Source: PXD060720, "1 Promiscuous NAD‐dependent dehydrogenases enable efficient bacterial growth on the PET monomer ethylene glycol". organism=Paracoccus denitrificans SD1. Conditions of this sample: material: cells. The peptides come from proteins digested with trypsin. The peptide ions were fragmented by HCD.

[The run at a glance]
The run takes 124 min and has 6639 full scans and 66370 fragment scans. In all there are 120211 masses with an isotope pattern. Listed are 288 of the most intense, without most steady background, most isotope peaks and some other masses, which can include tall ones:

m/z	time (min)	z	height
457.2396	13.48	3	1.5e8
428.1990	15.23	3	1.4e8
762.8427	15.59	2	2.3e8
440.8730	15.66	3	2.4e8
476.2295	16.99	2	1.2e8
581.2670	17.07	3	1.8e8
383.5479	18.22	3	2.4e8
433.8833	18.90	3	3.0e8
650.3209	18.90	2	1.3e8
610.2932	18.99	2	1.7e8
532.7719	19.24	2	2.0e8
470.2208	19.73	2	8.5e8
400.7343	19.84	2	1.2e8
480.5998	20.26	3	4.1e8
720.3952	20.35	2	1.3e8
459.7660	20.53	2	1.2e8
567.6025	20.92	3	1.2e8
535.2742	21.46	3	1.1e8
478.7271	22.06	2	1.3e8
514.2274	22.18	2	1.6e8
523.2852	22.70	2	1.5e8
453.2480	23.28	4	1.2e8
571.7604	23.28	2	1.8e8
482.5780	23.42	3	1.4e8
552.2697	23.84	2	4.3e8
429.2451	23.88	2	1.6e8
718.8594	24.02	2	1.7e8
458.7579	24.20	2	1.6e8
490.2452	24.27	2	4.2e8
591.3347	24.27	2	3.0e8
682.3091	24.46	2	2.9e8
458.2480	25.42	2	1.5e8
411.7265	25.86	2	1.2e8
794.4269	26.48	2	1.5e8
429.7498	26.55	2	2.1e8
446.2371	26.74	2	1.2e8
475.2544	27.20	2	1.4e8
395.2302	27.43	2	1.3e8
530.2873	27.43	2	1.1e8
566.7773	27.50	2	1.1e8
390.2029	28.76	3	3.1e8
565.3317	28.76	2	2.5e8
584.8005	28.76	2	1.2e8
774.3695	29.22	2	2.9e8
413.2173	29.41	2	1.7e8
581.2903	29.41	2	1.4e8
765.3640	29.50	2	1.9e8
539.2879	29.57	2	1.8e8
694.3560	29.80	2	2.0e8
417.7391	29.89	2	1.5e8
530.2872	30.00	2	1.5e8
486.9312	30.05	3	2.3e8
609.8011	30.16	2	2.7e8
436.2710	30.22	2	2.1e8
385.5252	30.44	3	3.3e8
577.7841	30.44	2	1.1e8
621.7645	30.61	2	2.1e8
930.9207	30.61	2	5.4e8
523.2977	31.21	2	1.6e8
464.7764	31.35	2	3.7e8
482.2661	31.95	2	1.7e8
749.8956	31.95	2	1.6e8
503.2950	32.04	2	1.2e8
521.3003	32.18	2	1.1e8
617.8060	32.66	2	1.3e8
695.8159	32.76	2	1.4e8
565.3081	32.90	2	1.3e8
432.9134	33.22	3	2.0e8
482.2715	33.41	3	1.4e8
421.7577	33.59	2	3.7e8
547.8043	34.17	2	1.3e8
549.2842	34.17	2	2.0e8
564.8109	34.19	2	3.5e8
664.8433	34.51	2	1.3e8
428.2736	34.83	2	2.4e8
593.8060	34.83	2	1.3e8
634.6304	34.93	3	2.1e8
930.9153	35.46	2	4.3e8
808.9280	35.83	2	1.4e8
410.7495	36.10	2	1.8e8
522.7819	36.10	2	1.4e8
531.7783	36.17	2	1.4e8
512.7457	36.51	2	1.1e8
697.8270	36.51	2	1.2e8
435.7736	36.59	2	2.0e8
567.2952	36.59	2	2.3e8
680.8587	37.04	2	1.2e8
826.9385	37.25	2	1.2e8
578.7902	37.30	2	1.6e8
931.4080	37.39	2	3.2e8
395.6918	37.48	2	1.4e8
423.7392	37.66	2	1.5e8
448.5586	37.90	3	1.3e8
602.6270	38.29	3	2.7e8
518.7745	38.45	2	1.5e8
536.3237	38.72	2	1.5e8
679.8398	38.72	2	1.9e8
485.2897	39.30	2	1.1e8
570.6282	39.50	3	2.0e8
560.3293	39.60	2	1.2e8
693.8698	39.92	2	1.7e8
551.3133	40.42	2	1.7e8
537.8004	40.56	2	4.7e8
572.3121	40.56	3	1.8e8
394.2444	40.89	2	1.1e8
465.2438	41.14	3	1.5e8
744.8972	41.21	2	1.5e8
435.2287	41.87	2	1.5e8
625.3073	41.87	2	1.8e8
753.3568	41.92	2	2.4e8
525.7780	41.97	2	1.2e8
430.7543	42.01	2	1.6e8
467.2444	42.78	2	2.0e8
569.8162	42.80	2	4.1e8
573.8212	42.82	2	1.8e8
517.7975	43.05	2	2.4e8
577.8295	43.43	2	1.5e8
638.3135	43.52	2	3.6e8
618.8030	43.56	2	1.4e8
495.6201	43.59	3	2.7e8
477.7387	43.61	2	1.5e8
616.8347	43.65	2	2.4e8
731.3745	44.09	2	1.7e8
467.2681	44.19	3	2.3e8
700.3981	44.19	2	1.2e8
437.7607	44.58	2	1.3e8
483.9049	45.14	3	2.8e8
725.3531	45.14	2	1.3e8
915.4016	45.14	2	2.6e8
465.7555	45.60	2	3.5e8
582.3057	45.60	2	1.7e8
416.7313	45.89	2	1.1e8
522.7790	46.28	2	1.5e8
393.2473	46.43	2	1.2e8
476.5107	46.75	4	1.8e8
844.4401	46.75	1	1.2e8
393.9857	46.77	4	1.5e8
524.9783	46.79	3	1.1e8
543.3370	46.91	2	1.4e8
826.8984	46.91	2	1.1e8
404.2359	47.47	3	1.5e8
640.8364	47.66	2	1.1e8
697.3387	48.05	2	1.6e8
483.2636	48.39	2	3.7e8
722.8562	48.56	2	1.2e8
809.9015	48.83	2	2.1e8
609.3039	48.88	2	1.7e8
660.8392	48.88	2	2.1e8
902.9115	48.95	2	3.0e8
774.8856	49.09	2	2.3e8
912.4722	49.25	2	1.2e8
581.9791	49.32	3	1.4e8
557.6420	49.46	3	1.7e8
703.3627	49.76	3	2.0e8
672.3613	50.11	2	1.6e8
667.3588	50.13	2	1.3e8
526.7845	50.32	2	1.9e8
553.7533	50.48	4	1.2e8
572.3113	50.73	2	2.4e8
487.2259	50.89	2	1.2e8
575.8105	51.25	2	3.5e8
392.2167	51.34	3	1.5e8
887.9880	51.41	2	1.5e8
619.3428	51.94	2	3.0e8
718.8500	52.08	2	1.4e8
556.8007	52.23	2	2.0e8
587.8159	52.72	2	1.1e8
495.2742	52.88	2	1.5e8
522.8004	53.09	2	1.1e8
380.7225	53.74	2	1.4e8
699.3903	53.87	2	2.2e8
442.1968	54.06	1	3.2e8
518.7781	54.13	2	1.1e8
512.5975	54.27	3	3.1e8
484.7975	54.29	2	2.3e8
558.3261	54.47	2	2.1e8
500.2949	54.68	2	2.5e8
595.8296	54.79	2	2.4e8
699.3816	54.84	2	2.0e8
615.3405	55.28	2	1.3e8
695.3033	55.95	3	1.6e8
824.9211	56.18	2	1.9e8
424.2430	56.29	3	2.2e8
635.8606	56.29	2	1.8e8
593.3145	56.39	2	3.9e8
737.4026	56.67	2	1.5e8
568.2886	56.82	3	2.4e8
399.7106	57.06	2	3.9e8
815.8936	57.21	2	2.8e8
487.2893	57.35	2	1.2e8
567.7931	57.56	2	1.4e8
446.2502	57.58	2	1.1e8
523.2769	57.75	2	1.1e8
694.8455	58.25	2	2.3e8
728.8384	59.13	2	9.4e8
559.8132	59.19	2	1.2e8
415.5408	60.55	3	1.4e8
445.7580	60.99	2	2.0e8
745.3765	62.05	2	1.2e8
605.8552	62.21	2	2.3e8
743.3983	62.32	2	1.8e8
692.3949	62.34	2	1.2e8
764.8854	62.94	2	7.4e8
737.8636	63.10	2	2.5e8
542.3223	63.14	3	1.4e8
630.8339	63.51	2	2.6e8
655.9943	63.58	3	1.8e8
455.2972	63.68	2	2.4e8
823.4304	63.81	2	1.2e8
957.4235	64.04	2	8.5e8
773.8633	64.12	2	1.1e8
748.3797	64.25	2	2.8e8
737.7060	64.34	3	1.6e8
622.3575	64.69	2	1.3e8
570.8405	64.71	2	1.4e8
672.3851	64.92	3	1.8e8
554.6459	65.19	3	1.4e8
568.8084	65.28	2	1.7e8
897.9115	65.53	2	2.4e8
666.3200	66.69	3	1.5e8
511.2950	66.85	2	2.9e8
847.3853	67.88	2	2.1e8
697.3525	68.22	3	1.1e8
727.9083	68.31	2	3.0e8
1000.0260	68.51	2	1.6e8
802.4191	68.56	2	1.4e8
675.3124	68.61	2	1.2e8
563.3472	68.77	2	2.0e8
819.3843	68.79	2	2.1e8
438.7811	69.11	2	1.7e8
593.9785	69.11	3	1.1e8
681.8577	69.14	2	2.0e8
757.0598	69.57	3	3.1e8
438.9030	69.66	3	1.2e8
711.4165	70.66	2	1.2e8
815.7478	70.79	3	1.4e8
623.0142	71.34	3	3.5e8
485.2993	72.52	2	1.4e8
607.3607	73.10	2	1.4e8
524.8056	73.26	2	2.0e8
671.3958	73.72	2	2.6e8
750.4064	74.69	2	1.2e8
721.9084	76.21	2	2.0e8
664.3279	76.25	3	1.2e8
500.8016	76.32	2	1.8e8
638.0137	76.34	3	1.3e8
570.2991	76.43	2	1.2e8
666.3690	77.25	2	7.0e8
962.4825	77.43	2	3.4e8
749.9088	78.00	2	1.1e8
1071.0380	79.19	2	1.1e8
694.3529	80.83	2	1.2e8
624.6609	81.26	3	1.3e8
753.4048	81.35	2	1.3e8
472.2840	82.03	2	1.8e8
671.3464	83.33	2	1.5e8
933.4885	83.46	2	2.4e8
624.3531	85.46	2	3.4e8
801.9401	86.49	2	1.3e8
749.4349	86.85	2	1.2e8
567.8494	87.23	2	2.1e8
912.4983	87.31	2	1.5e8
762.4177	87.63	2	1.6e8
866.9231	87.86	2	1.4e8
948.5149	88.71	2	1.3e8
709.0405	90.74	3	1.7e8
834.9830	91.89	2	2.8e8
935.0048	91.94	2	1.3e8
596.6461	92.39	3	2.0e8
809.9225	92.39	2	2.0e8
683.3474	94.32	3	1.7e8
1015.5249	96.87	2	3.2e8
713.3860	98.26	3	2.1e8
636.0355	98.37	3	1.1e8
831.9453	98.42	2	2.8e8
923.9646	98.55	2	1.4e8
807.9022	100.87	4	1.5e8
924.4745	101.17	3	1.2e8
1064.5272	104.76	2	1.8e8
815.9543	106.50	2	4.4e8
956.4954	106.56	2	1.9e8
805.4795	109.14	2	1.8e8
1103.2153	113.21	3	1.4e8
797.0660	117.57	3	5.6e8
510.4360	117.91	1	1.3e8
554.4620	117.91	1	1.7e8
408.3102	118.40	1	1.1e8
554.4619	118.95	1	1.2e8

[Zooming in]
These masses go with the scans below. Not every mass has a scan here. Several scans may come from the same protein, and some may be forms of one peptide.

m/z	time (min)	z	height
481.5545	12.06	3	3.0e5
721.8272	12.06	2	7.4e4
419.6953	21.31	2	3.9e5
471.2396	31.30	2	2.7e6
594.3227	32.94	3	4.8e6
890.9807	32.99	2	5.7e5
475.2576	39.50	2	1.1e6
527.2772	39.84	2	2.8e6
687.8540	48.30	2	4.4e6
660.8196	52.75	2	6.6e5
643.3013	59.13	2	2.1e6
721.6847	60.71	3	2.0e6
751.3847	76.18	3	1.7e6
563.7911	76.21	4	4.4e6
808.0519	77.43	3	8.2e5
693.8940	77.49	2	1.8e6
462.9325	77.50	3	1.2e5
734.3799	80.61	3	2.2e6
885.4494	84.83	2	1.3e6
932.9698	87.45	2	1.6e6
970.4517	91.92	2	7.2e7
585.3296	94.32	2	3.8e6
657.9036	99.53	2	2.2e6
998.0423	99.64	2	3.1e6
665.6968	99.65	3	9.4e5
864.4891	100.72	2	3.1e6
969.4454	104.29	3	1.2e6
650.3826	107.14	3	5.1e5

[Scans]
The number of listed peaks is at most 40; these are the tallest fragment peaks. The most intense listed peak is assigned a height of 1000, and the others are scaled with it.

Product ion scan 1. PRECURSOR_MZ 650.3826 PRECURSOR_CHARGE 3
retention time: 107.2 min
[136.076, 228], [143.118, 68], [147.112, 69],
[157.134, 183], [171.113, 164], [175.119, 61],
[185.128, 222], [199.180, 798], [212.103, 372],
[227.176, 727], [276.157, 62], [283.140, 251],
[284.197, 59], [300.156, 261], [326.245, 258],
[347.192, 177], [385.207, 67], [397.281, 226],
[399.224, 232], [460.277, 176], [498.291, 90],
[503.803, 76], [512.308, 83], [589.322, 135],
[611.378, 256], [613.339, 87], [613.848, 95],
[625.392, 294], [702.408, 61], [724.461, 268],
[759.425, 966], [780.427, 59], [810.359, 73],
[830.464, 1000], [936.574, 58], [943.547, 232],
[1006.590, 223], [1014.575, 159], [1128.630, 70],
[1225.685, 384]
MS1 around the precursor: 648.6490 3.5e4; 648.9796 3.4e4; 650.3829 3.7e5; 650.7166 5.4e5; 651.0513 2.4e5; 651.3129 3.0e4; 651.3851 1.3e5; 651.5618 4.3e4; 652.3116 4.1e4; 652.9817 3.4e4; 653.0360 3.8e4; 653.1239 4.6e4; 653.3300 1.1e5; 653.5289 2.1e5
Possible sequences:
  LIVALDVPNALAGLELAEK 99%
Assignments: 143.118 -> internal VA-CO; 147.112 -> y1; 157.134 -> internal AL-CO; 171.113 -> internal VA; 185.128 -> internal AL; 199.180 -> a2; 212.103 -> internal PN; 227.176 -> b2; 276.157 -> y2; 283.140 -> internal PNA; 284.197 -> internal IVA; 300.156 -> internal ALD; 326.245 -> b3; 347.192 -> y3; 397.281 -> b4; 399.224 -> internal VALD; 460.277 -> y4; 589.322 -> y5; 613.339 -> y12 2+; 625.392 -> b6; 702.408 -> y6; 724.461 -> b7; 759.425 -> y7; 830.464 -> y8; 943.547 -> y9; 1006.590 -> b10; 1014.575 -> y10; 1128.630 -> y11; 1225.685 -> y12

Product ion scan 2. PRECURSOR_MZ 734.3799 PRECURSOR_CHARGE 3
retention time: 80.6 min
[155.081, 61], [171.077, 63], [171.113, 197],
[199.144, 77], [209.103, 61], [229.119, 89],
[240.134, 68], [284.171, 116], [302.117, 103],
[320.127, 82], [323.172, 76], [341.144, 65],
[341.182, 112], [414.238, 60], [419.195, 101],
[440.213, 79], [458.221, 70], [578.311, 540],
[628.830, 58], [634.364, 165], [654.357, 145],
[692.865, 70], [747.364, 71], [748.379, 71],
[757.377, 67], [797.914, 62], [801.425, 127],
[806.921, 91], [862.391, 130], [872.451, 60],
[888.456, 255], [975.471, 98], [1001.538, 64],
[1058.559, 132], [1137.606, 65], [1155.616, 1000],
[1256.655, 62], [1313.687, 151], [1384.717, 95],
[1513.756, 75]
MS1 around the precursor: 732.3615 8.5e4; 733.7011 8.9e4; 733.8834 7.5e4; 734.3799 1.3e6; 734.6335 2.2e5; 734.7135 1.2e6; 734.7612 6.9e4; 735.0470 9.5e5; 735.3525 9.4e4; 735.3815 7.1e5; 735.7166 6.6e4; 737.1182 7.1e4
Possible sequences:
  GISTMVVEAGTPGLSFGALEHK 99%
Assignments: 155.081 -> internal PG; 171.113 -> b2; 199.144 -> internal VV; 229.119 -> internal VE; 240.134 -> b3-H2O; 284.171 -> y2; 302.117 -> internal STM-H2O; 320.127 -> internal STM; 341.182 -> b4-H2O; 419.195 -> internal STMV; 578.311 -> y11 2+; 628.830 -> y12 2+; 654.357 -> y6; 692.865 -> y14 2+; 748.379 -> y15-H2O 2+; 757.377 -> y15 2+; 797.914 -> y16-H2O 2+; 801.425 -> y7; 806.921 -> y16 2+; 888.456 -> b9; 1001.538 -> y9; 1058.559 -> y10; 1137.606 -> y11-H2O; 1155.616 -> y11; 1256.655 -> y12; 1313.687 -> b14; 1384.717 -> y14; 1513.756 -> y15

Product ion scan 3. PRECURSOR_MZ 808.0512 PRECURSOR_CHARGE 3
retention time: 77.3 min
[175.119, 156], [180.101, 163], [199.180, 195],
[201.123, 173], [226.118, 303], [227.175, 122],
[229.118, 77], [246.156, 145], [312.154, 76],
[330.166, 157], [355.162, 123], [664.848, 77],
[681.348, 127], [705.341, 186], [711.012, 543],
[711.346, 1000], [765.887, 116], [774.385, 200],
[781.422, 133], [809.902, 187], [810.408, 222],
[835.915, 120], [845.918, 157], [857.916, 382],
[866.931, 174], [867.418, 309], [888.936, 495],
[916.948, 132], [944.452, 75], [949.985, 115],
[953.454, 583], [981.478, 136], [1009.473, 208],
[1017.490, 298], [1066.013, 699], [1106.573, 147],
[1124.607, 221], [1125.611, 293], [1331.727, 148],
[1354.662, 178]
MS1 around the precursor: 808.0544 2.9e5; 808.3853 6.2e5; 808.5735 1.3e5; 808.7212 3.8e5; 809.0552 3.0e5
Possible sequences: no confident match

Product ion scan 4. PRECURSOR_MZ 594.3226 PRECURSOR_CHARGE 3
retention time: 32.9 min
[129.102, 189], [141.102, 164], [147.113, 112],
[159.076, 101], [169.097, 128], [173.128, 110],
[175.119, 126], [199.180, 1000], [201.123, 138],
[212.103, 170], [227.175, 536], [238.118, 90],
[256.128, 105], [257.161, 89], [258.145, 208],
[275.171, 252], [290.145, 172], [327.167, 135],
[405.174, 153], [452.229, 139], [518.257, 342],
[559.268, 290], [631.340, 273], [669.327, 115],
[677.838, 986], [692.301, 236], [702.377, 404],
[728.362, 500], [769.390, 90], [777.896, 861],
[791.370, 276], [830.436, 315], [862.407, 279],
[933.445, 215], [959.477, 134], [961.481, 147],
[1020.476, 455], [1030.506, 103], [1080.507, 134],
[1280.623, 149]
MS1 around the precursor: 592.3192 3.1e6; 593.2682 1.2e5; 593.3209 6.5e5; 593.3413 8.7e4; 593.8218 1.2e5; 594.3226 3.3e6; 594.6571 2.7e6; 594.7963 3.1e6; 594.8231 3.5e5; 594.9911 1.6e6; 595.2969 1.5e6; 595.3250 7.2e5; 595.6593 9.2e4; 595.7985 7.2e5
Possible sequences:
  LIVTPGVRPAGSDAGDQK 90%
Assignments: 129.102 -> y1-H2O; 141.102 -> internal PA-CO; 147.113 -> y1; 169.097 -> internal PA; 173.128 -> internal VT-CO; 199.180 -> a2; 201.123 -> internal VT; 227.175 -> b2; 238.118 -> internal TPG-H2O; 256.128 -> internal TPG; 257.161 -> y2-H2O; 258.145 -> y2-NH3; 275.171 -> y2; 518.257 -> y5; 669.327 -> y14-NH3 2+; 677.838 -> y14 2+; 728.362 -> y15 2+; 769.390 -> y16-NH3 2+; 777.896 -> y16 2+
Further peaks fit a co-eluting peptide: ASAEQALIDDR/2 at m/z 594.80, with 159.076 -> b2; 175.119 -> y1; 290.145 -> y2; 405.174 -> y3; 631.340 -> y5; 702.377 -> y6; 830.436 -> y7; 959.477 -> y8

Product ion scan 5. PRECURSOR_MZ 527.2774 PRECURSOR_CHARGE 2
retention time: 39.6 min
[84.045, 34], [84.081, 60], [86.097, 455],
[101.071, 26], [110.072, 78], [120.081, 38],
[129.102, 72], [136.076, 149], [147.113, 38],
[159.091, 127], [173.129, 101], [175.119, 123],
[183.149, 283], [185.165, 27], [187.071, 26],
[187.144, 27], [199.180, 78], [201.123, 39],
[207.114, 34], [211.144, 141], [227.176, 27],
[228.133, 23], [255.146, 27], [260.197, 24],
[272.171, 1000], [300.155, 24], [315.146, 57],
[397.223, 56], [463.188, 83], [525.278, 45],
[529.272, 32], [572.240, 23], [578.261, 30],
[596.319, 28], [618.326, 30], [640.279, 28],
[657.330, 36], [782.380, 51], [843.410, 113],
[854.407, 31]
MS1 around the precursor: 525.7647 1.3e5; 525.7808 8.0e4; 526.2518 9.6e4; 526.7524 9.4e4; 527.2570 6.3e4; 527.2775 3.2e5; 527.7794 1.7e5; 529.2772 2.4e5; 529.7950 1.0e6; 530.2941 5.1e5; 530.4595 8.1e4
Possible sequences:
  PIWQAADPR 99%
Assignments: 84.045 -> immonium Q-NH3; 86.097 -> immonium L/I; 101.071 -> immonium Q; 159.091 -> immonium W; 175.119 -> y1; 183.149 -> a2; 187.071 -> internal AD; 211.144 -> b2; 255.146 -> y2-NH3; 272.171 -> y2; 315.146 -> internal WQ; 397.223 -> b3; 525.278 -> b4; 529.272 -> y5; 596.319 -> b5; 657.330 -> y6; 782.380 -> b7; 843.410 -> y7

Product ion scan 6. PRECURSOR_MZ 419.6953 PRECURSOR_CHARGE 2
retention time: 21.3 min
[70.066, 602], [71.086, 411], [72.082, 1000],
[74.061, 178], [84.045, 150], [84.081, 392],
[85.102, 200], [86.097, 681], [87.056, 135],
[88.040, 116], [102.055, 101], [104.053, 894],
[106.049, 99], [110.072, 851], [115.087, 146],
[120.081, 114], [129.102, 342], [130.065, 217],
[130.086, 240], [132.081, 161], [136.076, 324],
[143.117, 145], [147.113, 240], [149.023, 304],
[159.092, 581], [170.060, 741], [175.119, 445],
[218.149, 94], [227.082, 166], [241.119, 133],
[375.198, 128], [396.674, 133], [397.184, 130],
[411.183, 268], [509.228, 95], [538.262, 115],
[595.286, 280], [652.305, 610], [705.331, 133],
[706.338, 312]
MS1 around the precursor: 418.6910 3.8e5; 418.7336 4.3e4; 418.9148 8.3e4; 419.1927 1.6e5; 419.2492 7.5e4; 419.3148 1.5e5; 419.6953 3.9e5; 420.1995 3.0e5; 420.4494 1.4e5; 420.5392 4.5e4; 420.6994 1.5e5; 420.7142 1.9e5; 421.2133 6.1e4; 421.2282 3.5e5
Possible sequences:
  WGGYAER 99%
Assignments: 84.045 -> immonium E-H2O; 102.055 -> immonium E; 136.076 -> immonium Y; 159.092 -> immonium W; 175.119 -> y1; 375.198 -> y3; 411.183 -> precursor-NH3 2+; 538.262 -> y4; 595.286 -> y5; 652.305 -> y6

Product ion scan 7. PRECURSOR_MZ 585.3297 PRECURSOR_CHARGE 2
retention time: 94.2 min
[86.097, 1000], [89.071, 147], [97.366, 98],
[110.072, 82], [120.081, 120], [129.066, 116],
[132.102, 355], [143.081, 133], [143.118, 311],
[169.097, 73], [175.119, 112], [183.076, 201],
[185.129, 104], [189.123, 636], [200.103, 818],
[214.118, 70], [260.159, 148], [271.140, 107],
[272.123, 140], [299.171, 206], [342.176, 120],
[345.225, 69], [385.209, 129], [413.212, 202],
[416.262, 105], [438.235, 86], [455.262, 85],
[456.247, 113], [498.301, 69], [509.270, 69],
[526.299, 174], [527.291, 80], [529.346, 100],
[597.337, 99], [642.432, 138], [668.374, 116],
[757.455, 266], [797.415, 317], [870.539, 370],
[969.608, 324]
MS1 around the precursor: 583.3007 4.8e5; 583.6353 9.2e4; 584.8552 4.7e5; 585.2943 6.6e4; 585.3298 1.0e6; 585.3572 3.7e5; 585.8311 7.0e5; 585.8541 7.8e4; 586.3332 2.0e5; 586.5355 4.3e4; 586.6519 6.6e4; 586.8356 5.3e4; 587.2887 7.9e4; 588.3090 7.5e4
Possible sequences:
  AAAQAIAAELAGL 99%
Assignments: 86.097 -> immonium L/I; 129.066 -> internal AG; 132.102 -> y1; 143.081 -> b2; 185.129 -> internal AI; 189.123 -> y2; 200.103 -> internal AQ; 214.118 -> b3; 260.159 -> y3; 271.140 -> internal AAQ; 272.123 -> internal AAE; 342.176 -> b4; 385.209 -> internal IAAE; 413.212 -> b5; 498.301 -> a6; 509.270 -> b6-NH3; 526.299 -> b6; 597.337 -> b7; 668.374 -> b8; 757.455 -> y8; 797.415 -> b9

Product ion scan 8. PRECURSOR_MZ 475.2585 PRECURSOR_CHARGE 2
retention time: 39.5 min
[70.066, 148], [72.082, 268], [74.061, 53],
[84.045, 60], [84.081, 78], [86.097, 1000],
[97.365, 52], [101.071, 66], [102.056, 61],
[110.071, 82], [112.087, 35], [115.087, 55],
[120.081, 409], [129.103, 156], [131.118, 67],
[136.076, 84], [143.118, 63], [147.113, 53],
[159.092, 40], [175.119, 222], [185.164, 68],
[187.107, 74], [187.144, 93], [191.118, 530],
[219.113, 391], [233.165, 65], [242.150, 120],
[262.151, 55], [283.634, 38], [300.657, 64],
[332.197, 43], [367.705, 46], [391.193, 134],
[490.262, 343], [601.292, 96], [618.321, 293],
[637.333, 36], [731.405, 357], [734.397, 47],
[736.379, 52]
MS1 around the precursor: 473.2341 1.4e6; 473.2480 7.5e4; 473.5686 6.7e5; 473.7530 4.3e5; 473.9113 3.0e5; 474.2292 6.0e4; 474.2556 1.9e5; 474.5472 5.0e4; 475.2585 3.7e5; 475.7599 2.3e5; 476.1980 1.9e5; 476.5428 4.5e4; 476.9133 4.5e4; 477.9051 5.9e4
Possible sequences:
  AFLQVTDR 99%
Assignments: 72.082 -> immonium V; 74.061 -> immonium T; 84.045 -> immonium Q-NH3; 86.097 -> immonium L/I; 101.071 -> immonium Q; 112.087 -> immonium R-NH3; 120.081 -> immonium F; 175.119 -> y1; 191.118 -> a2; 219.113 -> b2; 242.150 -> internal LQ; 300.657 -> y5-H2O 2+; 332.197 -> b3; 391.193 -> y3; 490.262 -> y4; 601.292 -> y5-NH3; 618.321 -> y5; 731.405 -> y6

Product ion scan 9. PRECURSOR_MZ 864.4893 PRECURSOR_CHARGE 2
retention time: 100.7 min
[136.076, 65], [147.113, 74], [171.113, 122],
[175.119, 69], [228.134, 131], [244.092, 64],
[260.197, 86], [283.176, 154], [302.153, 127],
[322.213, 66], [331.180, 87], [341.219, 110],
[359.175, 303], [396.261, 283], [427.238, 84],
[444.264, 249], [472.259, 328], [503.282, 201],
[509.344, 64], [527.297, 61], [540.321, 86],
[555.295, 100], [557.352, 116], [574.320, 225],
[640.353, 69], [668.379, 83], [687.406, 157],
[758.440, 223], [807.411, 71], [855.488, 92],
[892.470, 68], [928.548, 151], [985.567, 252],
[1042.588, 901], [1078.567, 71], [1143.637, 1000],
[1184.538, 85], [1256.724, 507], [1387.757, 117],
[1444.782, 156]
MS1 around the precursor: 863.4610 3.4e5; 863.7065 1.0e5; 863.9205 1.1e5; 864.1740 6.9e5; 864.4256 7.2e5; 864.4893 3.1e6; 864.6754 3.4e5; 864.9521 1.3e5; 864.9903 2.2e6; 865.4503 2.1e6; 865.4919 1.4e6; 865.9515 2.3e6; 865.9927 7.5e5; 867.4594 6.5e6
Possible sequences:
  IGLGMLTGGGLALANELK 99%
Assignments: 147.113 -> y1; 171.113 -> b2; 228.134 -> internal GLG; 244.092 -> internal NE; 260.197 -> y2; 302.153 -> internal LGM; 341.219 -> b4; 359.175 -> internal GLGM; 444.264 -> a5; 472.259 -> b5; 503.282 -> y4; 574.320 -> y5; 668.379 -> b7-H2O; 687.406 -> y6; 758.440 -> y7; 855.488 -> precursor-H2O 2+; 928.548 -> y9; 985.567 -> y10; 1042.588 -> y11; 1143.637 -> y12; 1256.724 -> y13; 1387.757 -> y14; 1444.782 -> y15

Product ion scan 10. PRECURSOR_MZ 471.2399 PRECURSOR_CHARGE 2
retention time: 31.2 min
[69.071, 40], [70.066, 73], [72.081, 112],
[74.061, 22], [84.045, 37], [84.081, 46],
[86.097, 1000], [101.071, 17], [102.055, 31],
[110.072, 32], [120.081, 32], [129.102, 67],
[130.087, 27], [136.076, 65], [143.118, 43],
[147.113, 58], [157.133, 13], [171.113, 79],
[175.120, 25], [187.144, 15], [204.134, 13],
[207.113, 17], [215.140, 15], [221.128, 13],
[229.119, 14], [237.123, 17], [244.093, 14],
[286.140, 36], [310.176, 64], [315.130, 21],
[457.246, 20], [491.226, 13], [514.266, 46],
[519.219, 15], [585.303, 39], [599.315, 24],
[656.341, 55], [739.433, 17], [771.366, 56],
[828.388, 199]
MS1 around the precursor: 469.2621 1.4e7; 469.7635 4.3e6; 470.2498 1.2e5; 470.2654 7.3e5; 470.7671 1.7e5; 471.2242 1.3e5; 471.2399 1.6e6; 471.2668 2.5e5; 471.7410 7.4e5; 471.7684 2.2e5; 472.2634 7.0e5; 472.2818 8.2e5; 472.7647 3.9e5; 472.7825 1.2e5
Possible sequences:
  IGDAAGFYK 99%
Assignments: 84.081 -> immonium K-NH3; 86.097 -> immonium L/I; 120.081 -> immonium F; 129.102 -> y1-H2O; 130.087 -> y1-NH3; 136.076 -> immonium Y; 143.118 -> a2; 147.113 -> y1; 171.113 -> b2; 244.093 -> internal GDA; 286.140 -> b3; 310.176 -> y2; 315.130 -> internal GDAA; 457.246 -> y3; 514.266 -> y4; 585.303 -> y5; 656.341 -> y6; 771.366 -> y7; 828.388 -> y8

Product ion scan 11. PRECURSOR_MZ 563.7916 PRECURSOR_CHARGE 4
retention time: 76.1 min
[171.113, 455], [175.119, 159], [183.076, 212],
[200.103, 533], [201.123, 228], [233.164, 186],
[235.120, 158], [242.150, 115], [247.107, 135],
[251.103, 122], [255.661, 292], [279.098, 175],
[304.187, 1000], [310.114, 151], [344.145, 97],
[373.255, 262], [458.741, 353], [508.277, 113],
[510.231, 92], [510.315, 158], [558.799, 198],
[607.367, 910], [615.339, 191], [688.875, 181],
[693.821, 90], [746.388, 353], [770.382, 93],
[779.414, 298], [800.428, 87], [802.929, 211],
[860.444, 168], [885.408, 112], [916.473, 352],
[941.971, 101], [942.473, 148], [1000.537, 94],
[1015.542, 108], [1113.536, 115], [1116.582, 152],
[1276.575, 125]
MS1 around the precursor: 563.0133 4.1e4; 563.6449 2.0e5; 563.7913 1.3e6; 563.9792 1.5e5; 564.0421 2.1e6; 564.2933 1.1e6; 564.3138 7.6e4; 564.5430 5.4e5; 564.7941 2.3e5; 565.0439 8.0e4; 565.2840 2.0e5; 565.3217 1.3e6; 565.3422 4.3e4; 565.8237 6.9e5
Possible sequences:
  GIAQYDLDFLTVHGDPHVVR 99%
Assignments: 171.113 -> b2; 175.119 -> y1; 200.103 -> internal AQ; 201.123 -> internal TV; 235.120 -> internal PH; 242.150 -> b3; 251.103 -> internal YD-CO; 255.661 -> y4 2+; 279.098 -> internal YD; 304.187 -> y5 2+; 310.114 -> internal HGD; 344.145 -> internal DLD; 373.255 -> y3; 458.741 -> y8 2+; 508.277 -> y9 2+; 510.315 -> y4; 558.799 -> y10 2+; 607.367 -> y5; 615.339 -> y11 2+; 688.875 -> y12 2+; 746.388 -> y13 2+; 779.414 -> y7; 802.929 -> y14 2+; 860.444 -> y15 2+; 916.473 -> y8; 941.971 -> y16 2+; 942.473 -> y16 2+ M+1; 1015.542 -> y9; 1116.582 -> y10

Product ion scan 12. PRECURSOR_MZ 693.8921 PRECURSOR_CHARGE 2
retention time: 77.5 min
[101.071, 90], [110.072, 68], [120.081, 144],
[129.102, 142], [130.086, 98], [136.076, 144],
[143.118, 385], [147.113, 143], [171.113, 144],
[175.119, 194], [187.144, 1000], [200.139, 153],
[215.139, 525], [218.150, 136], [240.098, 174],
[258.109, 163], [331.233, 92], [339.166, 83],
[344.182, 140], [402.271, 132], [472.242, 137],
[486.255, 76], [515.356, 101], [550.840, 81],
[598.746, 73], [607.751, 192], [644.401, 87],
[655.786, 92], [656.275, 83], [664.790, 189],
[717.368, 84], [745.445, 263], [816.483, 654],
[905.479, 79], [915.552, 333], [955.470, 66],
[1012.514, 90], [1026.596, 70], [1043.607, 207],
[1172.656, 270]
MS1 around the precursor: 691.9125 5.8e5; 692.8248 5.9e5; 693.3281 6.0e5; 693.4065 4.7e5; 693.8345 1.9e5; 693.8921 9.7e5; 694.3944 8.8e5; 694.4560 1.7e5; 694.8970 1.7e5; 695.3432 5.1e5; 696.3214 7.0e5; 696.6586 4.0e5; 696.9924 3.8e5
Possible sequences:
  TLEQVATEIALAK 99%
Assignments: 101.071 -> immonium Q; 129.102 -> y1-H2O; 130.086 -> y1-NH3; 143.118 -> internal VA-CO; 147.113 -> y1; 171.113 -> internal VA; 187.144 -> a2; 200.139 -> y2-H2O; 215.139 -> b2; 218.150 -> y2; 240.098 -> internal EQ-H2O; 258.109 -> internal EQ; 331.233 -> y3; 344.182 -> b3; 402.271 -> y4; 472.242 -> b4; 515.356 -> y5; 644.401 -> y6; 745.445 -> y7; 816.483 -> y8; 915.552 -> y9; 1043.607 -> y10; 1172.656 -> y11

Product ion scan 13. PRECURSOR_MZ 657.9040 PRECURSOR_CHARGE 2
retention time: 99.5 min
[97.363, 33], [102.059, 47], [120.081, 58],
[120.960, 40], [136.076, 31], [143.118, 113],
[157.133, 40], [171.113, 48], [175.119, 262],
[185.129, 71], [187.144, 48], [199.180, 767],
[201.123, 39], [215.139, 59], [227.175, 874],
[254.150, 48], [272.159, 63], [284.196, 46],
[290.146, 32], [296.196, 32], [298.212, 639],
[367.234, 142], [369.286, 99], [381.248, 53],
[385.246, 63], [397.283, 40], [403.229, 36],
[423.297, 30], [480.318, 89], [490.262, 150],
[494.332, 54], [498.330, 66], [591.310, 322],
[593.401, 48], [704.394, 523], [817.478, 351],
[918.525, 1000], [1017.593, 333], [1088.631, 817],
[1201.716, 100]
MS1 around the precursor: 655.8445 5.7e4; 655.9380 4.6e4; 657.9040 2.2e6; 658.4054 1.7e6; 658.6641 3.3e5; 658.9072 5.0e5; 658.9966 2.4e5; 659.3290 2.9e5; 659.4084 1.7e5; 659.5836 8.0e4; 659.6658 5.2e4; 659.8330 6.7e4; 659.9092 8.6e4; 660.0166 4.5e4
Possible sequences:
  ILAVTILTSLDR 99%
Assignments: 143.118 -> internal AV-CO; 157.133 -> internal LA-CO; 171.113 -> internal AV; 175.119 -> y1; 185.129 -> internal LA; 187.144 -> internal TI-CO; 199.180 -> a2; 201.123 -> internal VT; 215.139 -> internal TI; 227.175 -> b2; 254.150 -> internal AVT-H2O; 272.159 -> internal AVT; 284.196 -> internal LAV; 290.146 -> y2; 298.212 -> b3; 369.286 -> a4; 385.246 -> internal LAVT; 397.283 -> b4; 403.229 -> y3; 480.318 -> b5-H2O; 490.262 -> y4; 498.330 -> b5; 591.310 -> y5; 593.401 -> b6-H2O; 704.394 -> y6; 817.478 -> y7; 918.525 -> y8; 1017.593 -> y9; 1088.631 -> y10; 1201.716 -> y11

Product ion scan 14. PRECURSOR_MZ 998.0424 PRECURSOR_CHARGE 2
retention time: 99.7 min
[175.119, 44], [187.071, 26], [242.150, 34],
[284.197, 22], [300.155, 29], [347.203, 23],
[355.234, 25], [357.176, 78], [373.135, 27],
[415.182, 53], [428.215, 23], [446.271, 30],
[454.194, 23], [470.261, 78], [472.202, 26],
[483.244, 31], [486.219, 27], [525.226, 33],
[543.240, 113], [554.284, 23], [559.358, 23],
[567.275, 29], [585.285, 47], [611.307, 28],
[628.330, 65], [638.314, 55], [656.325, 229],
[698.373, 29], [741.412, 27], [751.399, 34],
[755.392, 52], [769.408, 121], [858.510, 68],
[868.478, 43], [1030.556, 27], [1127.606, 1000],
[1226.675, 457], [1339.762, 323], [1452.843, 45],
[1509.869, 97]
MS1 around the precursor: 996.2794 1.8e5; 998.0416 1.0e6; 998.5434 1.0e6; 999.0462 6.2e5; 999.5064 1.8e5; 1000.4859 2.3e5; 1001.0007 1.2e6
Possible sequences:
  ADLDAGLIVPGDVAEIVATR 99%
Assignments: 175.119 -> y1; 187.071 -> b2; 242.150 -> internal AGL; 284.197 -> internal GLI; 300.155 -> b3; 347.203 -> y3; 355.234 -> internal AGLI; 357.176 -> internal LDAG; 415.182 -> b4; 446.271 -> y4; 486.219 -> b5; 525.226 -> b6-H2O; 543.240 -> b6; 559.358 -> y5; 628.330 -> a7; 638.314 -> b7-H2O; 656.325 -> b7; 741.412 -> a8; 751.399 -> b8-H2O; 769.408 -> b8; 858.510 -> y8; 868.478 -> b9; 1030.556 -> y10; 1127.606 -> y11; 1226.675 -> y12; 1339.762 -> y13; 1452.843 -> y14; 1509.869 -> y15

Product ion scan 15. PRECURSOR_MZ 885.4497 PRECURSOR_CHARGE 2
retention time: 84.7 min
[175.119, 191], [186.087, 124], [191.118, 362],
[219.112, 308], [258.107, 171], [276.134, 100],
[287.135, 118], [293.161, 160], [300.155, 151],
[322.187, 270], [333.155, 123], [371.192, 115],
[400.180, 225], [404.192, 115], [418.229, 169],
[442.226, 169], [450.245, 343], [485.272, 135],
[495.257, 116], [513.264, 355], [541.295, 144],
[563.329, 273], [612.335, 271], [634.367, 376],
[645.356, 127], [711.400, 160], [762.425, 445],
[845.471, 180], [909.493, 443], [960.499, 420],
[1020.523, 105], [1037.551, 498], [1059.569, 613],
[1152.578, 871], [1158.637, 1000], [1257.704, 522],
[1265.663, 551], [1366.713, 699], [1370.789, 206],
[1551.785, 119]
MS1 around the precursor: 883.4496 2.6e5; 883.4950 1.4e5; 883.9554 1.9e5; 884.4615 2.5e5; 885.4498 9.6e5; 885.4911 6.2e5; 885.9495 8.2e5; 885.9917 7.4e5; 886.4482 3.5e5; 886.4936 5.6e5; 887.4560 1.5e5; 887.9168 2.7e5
Possible sequences:
  AFGQTLDQFQALQFR 99%
Assignments: 175.119 -> y1; 186.087 -> internal GQ; 191.118 -> a2; 219.112 -> b2; 276.134 -> b3; 287.135 -> internal GQT; 322.187 -> y2; 333.155 -> internal FGQ; 404.192 -> b4; 450.245 -> y3; 563.329 -> y4; 634.367 -> y5; 762.425 -> y6; 909.493 -> y7; 1020.523 -> y8-NH3; 1037.551 -> y8; 1152.578 -> y9; 1265.663 -> y10; 1366.713 -> y11; 1551.785 -> y13
Further peaks fit a co-eluting peptide: AAAGELVVVDSLNIAEAK/2 at m/z 885.49, with 400.180 -> b5; 418.229 -> y4; 513.264 -> b6; 612.335 -> b7; 645.356 -> y6; 711.400 -> b8; 845.471 -> y8; 960.499 -> y9; 1059.569 -> y10; 1158.637 -> y11; 1257.704 -> y12; 1370.789 -> y13

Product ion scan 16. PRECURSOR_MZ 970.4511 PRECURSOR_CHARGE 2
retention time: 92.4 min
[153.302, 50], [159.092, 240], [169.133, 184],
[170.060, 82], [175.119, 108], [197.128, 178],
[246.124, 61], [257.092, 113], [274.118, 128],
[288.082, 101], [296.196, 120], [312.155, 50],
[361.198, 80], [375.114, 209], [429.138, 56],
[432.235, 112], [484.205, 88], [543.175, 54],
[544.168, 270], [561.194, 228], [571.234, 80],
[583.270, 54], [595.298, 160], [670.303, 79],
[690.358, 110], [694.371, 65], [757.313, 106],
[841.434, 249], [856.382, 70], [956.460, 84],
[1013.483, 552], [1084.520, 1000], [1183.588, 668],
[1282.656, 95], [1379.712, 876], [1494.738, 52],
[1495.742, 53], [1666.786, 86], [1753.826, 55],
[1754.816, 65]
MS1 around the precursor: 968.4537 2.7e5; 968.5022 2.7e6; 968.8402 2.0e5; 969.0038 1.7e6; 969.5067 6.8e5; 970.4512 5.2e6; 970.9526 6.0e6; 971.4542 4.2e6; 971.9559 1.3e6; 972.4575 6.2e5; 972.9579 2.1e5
Possible sequences: no peptide assigned

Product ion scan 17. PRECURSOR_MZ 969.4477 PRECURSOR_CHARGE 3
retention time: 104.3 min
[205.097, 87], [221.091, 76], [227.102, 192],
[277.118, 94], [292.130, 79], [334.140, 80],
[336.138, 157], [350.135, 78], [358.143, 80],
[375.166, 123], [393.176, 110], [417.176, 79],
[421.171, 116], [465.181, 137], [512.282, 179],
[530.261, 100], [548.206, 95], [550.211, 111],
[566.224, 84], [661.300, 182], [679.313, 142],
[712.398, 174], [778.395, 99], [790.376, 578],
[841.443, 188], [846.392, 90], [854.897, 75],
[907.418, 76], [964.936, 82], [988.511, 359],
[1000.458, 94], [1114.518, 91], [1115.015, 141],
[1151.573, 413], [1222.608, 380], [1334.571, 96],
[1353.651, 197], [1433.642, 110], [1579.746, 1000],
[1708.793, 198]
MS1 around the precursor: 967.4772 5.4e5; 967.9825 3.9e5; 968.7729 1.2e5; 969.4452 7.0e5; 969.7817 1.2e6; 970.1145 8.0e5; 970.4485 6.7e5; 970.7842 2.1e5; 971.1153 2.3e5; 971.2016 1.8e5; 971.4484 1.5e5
Possible sequences: no reliable match

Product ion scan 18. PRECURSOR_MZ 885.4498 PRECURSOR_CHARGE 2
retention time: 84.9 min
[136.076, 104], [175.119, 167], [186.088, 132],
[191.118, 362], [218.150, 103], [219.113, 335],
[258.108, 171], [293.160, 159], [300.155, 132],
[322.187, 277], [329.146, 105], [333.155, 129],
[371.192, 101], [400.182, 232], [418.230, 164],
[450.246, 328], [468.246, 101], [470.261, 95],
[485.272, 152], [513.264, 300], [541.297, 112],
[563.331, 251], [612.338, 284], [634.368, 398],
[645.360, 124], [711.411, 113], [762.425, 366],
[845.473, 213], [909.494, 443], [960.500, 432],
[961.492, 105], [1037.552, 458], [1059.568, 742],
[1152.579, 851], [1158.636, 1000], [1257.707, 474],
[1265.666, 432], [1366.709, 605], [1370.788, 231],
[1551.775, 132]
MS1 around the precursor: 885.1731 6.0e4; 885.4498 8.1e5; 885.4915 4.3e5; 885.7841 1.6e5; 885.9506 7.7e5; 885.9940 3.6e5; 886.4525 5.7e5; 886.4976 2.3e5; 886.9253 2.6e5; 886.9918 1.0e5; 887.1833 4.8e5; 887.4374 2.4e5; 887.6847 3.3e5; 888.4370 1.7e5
The same precursor as scan 15 and at about the same time. Recurring here: scan 15's y4, y5, y6, y7, y8, y9, y10 and y11.
Possible sequences:
  AFGQTLDQFQALQFR 99%
Assignments: 175.119 -> y1; 186.088 -> internal GQ; 191.118 -> a2; 219.113 -> b2; 322.187 -> y2; 333.155 -> internal FGQ; 450.246 -> y3; 563.331 -> y4; 634.368 -> y5; 762.425 -> y6; 909.494 -> y7; 1037.552 -> y8; 1152.579 -> y9; 1265.666 -> y10; 1366.709 -> y11
Further peaks fit a co-eluting peptide: AAAGELVVVDSLNIAEAK/2 at m/z 885.49, with 218.150 -> y2; 400.182 -> b5; 418.230 -> y4; 513.264 -> b6; 612.338 -> b7; 645.360 -> y6; 845.473 -> y8; 960.500 -> y9; 1059.568 -> y10; 1158.636 -> y11; 1257.707 -> y12; 1370.788 -> y13

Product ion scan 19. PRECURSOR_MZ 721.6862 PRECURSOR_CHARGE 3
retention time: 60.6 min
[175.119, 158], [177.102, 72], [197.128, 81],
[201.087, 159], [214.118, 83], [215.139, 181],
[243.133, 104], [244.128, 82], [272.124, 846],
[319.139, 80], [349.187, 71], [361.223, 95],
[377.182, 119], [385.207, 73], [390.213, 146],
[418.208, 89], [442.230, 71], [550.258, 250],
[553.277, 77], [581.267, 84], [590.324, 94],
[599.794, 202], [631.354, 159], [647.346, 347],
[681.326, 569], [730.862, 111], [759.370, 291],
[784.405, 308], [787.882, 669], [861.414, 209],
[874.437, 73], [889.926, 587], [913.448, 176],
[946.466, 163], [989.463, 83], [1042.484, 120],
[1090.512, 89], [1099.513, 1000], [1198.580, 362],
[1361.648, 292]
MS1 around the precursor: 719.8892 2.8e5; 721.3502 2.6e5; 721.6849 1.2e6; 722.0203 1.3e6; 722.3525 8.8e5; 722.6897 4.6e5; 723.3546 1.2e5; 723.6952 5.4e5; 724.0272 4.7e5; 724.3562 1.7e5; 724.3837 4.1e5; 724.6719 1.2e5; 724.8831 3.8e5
Possible sequences:
  AAELGFGGVYVGEEHGGTGLSR 99%
Assignments: 175.119 -> y1; 201.087 -> internal AE; 214.118 -> internal GGV; 215.139 -> internal EL-CO; 243.133 -> internal EL; 244.128 -> a3; 272.124 -> b3; 319.139 -> internal GFGG; 377.182 -> internal GGVY; 385.207 -> b4; 442.230 -> b5; 550.258 -> y11 2+; 590.324 -> y6; 599.794 -> y12 2+; 647.346 -> y7; 681.326 -> y13 2+; 730.862 -> y14 2+; 759.370 -> y15 2+; 784.405 -> y8; 787.882 -> y16 2+; 861.414 -> y17 2+; 889.926 -> y18 2+; 913.448 -> y9; 946.466 -> y19 2+; 1042.484 -> y10; 1099.513 -> y11; 1198.580 -> y12; 1361.648 -> y13

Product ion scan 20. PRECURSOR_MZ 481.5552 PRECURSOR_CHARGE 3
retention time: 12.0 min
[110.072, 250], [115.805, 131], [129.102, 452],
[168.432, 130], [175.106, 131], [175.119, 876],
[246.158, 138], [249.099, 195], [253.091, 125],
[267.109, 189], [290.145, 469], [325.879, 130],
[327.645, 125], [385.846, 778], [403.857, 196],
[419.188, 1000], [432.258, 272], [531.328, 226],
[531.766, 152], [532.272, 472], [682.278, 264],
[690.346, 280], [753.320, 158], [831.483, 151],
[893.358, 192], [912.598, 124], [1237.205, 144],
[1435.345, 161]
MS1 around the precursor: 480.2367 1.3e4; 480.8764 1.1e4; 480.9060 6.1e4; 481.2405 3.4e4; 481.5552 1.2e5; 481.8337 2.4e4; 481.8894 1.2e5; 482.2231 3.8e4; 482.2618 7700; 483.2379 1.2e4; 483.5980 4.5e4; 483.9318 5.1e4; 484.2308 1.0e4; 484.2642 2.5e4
Possible sequences:
  SQEHEAAGTIEDR 99%
Assignments: 110.072 -> immonium H; 175.119 -> y1; 249.099 -> internal EH-H2O; 267.109 -> internal EH; 290.145 -> y2; 419.188 -> y3; 532.272 -> y4; 682.278 -> b6; 690.346 -> y6; 753.320 -> b7

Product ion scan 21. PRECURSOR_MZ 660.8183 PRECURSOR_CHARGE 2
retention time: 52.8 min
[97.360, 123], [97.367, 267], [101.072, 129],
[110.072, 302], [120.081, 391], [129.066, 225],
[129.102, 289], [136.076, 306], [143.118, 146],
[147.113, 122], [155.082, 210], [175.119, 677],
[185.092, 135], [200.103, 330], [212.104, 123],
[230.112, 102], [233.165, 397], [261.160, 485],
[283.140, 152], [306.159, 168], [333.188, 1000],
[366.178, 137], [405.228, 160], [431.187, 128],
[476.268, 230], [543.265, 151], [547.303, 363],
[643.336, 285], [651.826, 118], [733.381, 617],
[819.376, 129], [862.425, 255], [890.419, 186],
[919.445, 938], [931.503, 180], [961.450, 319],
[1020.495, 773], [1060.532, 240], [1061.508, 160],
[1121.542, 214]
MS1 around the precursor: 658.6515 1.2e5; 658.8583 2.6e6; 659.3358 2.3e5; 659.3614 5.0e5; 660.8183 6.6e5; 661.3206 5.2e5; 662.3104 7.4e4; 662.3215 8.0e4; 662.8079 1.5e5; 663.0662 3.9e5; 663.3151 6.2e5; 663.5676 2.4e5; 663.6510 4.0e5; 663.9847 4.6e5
Possible sequences:
  AGATTGEWAAVMR 99%
Assignments: 101.072 -> a2; 129.066 -> b2; 175.119 -> y1; 200.103 -> b3; 212.104 -> internal GAT-H2O; 230.112 -> internal GAT; 283.140 -> b4-H2O; 306.159 -> y2; 405.228 -> y3; 476.268 -> y4; 547.303 -> y5; 733.381 -> y6; 862.425 -> y7; 919.445 -> y8; 1020.495 -> y9; 1121.542 -> y10

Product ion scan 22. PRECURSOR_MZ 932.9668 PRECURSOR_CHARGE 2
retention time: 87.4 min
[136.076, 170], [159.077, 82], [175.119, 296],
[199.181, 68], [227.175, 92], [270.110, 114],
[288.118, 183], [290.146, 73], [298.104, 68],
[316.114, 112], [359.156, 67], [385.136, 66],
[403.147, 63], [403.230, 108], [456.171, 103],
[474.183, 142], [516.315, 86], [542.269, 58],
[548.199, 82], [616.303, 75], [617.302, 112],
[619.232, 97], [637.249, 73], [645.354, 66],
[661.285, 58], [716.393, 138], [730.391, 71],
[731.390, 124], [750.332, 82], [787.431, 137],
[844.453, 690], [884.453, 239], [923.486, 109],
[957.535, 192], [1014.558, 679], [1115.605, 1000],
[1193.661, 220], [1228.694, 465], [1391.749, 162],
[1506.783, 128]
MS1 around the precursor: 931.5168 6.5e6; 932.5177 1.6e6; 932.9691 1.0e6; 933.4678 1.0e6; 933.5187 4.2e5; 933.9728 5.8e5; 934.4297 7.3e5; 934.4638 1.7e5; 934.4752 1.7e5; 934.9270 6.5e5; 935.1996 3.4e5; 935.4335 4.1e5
Possible sequences:
  ASEADYLTGLGAAEILDR 99%
Assignments: 136.076 -> immonium Y; 159.077 -> b2; 175.119 -> y1; 199.181 -> internal IL-CO; 227.175 -> internal IL; 270.110 -> b3-H2O; 288.118 -> b3; 290.146 -> y2; 298.104 -> internal EAD-H2O; 316.114 -> internal EAD; 359.156 -> b4; 403.147 -> internal SEAD; 403.230 -> y3; 456.171 -> b5-H2O; 474.183 -> b5; 516.315 -> y4; 619.232 -> b6-H2O; 637.249 -> b6; 645.354 -> y5; 716.393 -> y6; 750.332 -> b7; 787.431 -> y7; 844.453 -> y8; 957.535 -> y9; 1014.558 -> y10; 1115.605 -> y11; 1228.694 -> y12; 1391.749 -> y13; 1506.783 -> y14

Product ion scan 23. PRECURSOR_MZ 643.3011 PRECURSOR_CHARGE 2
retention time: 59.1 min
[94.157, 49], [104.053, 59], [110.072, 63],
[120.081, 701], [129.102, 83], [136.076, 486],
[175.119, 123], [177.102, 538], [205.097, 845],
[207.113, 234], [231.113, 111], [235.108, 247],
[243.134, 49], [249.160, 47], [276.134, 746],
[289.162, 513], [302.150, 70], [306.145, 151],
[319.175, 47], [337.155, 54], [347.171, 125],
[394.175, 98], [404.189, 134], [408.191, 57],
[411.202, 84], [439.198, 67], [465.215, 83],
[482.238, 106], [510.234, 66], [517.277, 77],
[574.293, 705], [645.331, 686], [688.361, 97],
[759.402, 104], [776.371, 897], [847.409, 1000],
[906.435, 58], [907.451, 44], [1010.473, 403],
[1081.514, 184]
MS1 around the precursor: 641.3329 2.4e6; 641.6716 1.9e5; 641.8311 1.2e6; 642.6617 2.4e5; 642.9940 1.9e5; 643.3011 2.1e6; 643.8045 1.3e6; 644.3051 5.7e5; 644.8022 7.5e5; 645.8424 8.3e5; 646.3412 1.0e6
Possible sequences:
  GFAYAMAGLDGGR 99%
Assignments: 104.053 -> immonium M; 120.081 -> immonium F; 136.076 -> immonium Y; 175.119 -> y1; 177.102 -> a2; 205.097 -> b2; 207.113 -> internal AY-CO; 235.108 -> internal AY; 276.134 -> b3; 289.162 -> y3; 306.145 -> internal AYA; 404.189 -> y4; 411.202 -> a4; 439.198 -> b4; 482.238 -> a5; 510.234 -> b5; 517.277 -> y5; 574.293 -> y6; 645.331 -> y7; 776.371 -> y8; 847.409 -> y9; 1010.473 -> y10; 1081.514 -> y11

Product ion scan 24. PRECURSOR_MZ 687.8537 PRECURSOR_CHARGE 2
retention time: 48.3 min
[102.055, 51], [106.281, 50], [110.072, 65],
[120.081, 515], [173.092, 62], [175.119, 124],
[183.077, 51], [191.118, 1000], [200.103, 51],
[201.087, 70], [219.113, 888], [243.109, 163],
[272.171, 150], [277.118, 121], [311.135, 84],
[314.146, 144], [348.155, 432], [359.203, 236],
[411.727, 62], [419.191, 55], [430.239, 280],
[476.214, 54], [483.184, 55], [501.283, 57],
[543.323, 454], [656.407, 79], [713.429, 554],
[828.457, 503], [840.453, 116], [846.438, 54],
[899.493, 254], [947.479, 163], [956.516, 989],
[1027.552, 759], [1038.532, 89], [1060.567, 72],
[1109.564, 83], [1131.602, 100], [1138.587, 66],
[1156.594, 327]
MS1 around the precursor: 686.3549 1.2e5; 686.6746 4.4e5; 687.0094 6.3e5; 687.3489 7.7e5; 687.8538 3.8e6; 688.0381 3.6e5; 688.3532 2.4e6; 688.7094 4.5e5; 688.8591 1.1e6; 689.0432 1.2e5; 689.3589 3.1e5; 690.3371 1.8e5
Possible sequences:
  AFEAGADGIIASPR 99%
Assignments: 102.055 -> immonium E; 120.081 -> immonium F; 173.092 -> internal EA-CO; 175.119 -> y1; 183.077 -> internal EA-H2O; 191.118 -> a2; 200.103 -> internal AGA; 201.087 -> internal EA; 219.113 -> b2; 272.171 -> y2; 277.118 -> internal FE; 348.155 -> b3; 359.203 -> y3; 419.191 -> b4; 430.239 -> y4; 476.214 -> b5; 543.323 -> y5; 656.407 -> y6; 713.429 -> y7; 828.457 -> y8; 899.493 -> y9; 956.516 -> y10; 1027.552 -> y11; 1138.587 -> y12-H2O; 1156.594 -> y12

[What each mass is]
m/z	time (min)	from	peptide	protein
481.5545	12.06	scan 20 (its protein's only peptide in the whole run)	SQEHEAAGTIEDR	Transcriptional regulator, RpiR family (A1BAR1) (rests on one peptide)
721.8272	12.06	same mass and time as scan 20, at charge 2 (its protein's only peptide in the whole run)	SQEHEAAGTIEDR	Transcriptional regulator, RpiR family (A1BAR1) (rests on one peptide)
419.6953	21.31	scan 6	WGGYAER	Alcohol dehydrogenase GroES domain protein (A1BC07)
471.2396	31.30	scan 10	IGDAAGFYK	pyrF
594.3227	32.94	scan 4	LIVTPGVRPAGSDAGDQK	pyrF
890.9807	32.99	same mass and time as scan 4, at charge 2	LIVTPGVRPAGSDAGDQK	pyrF
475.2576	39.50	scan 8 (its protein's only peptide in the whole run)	AFLQVTDR	L-carnitine dehydratase/bile acid-inducible protein F (A1AYG7) (rests on one peptide)
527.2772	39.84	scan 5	PIWQAADPR	pyrF
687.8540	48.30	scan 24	AFEAGADGIIASPR	pyrF
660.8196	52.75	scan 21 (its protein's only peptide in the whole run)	AGATTGEWAAVMR	Methylmalonyl-CoA mutase (A1B8U7) (rests on one peptide)
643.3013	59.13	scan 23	GFAYAMAGLDGGR	Acyl-CoA dehydrogenase domain protein (A1BAK0)
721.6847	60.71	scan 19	AAELGFGGVYVGEEHGGTGLSR	Acyl-CoA dehydrogenase domain protein (A1BAK0)
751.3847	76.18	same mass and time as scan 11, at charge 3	GIAQYDLDFLTVHGDPHVVR	pyrF
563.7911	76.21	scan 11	GIAQYDLDFLTVHGDPHVVR	pyrF
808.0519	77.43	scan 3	unknown	-
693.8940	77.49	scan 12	TLEQVATEIALAK	Alcohol dehydrogenase GroES domain protein (A1BC07)
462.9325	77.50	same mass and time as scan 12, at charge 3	TLEQVATEIALAK	Alcohol dehydrogenase GroES domain protein (A1BC07)
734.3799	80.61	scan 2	GISTMVVEAGTPGLSFGALEHK	Acyl-CoA dehydrogenase domain protein (A1BAK0)
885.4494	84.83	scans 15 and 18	AFGQTLDQFQALQFR	Acyl-CoA dehydrogenase domain protein (A1BAK0)
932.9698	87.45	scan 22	ASEADYLTGLGAAEILDR	Alcohol dehydrogenase GroES domain protein (A1BC07)
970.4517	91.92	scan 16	unknown	-
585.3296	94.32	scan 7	AAAQAIAAELAGL	pyrF
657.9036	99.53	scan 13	ILAVTILTSLDR	pyrF
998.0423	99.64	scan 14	ADLDAGLIVPGDVAEIVATR	pyrF
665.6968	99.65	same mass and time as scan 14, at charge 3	ADLDAGLIVPGDVAEIVATR	pyrF
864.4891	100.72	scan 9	IGLGMLTGGGLALANELK	pyrF
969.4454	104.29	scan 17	unknown	-
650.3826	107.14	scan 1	LIVALDVPNALAGLELAEK	pyrF

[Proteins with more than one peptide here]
- Scans 1, 4, 5, 7, 9, 10, 11, 13, 14 and 24: 10 peptides of Orotidine 5'-phosphate decarboxylase (pyrF, A1AY33). These scans cover residues 9-54, 80-99, 112-143, 147-160, 175-192 and 213-234 of its 234 residues.
- Scans 2, 15, 18, 19 and 23: 4 peptides of Acyl-CoA dehydrogenase domain protein (Pden_4480, A1BAK0). These scans cover residues 45-66, 178-199, 229-241 and 268-282 of its 381 residues.
- Scans 6, 12 and 22: 3 peptides of Alcohol dehydrogenase GroES domain protein (Pden_4991, A1BC07). These scans cover residues 96-102, 182-199 and 292-304 of its 328 residues.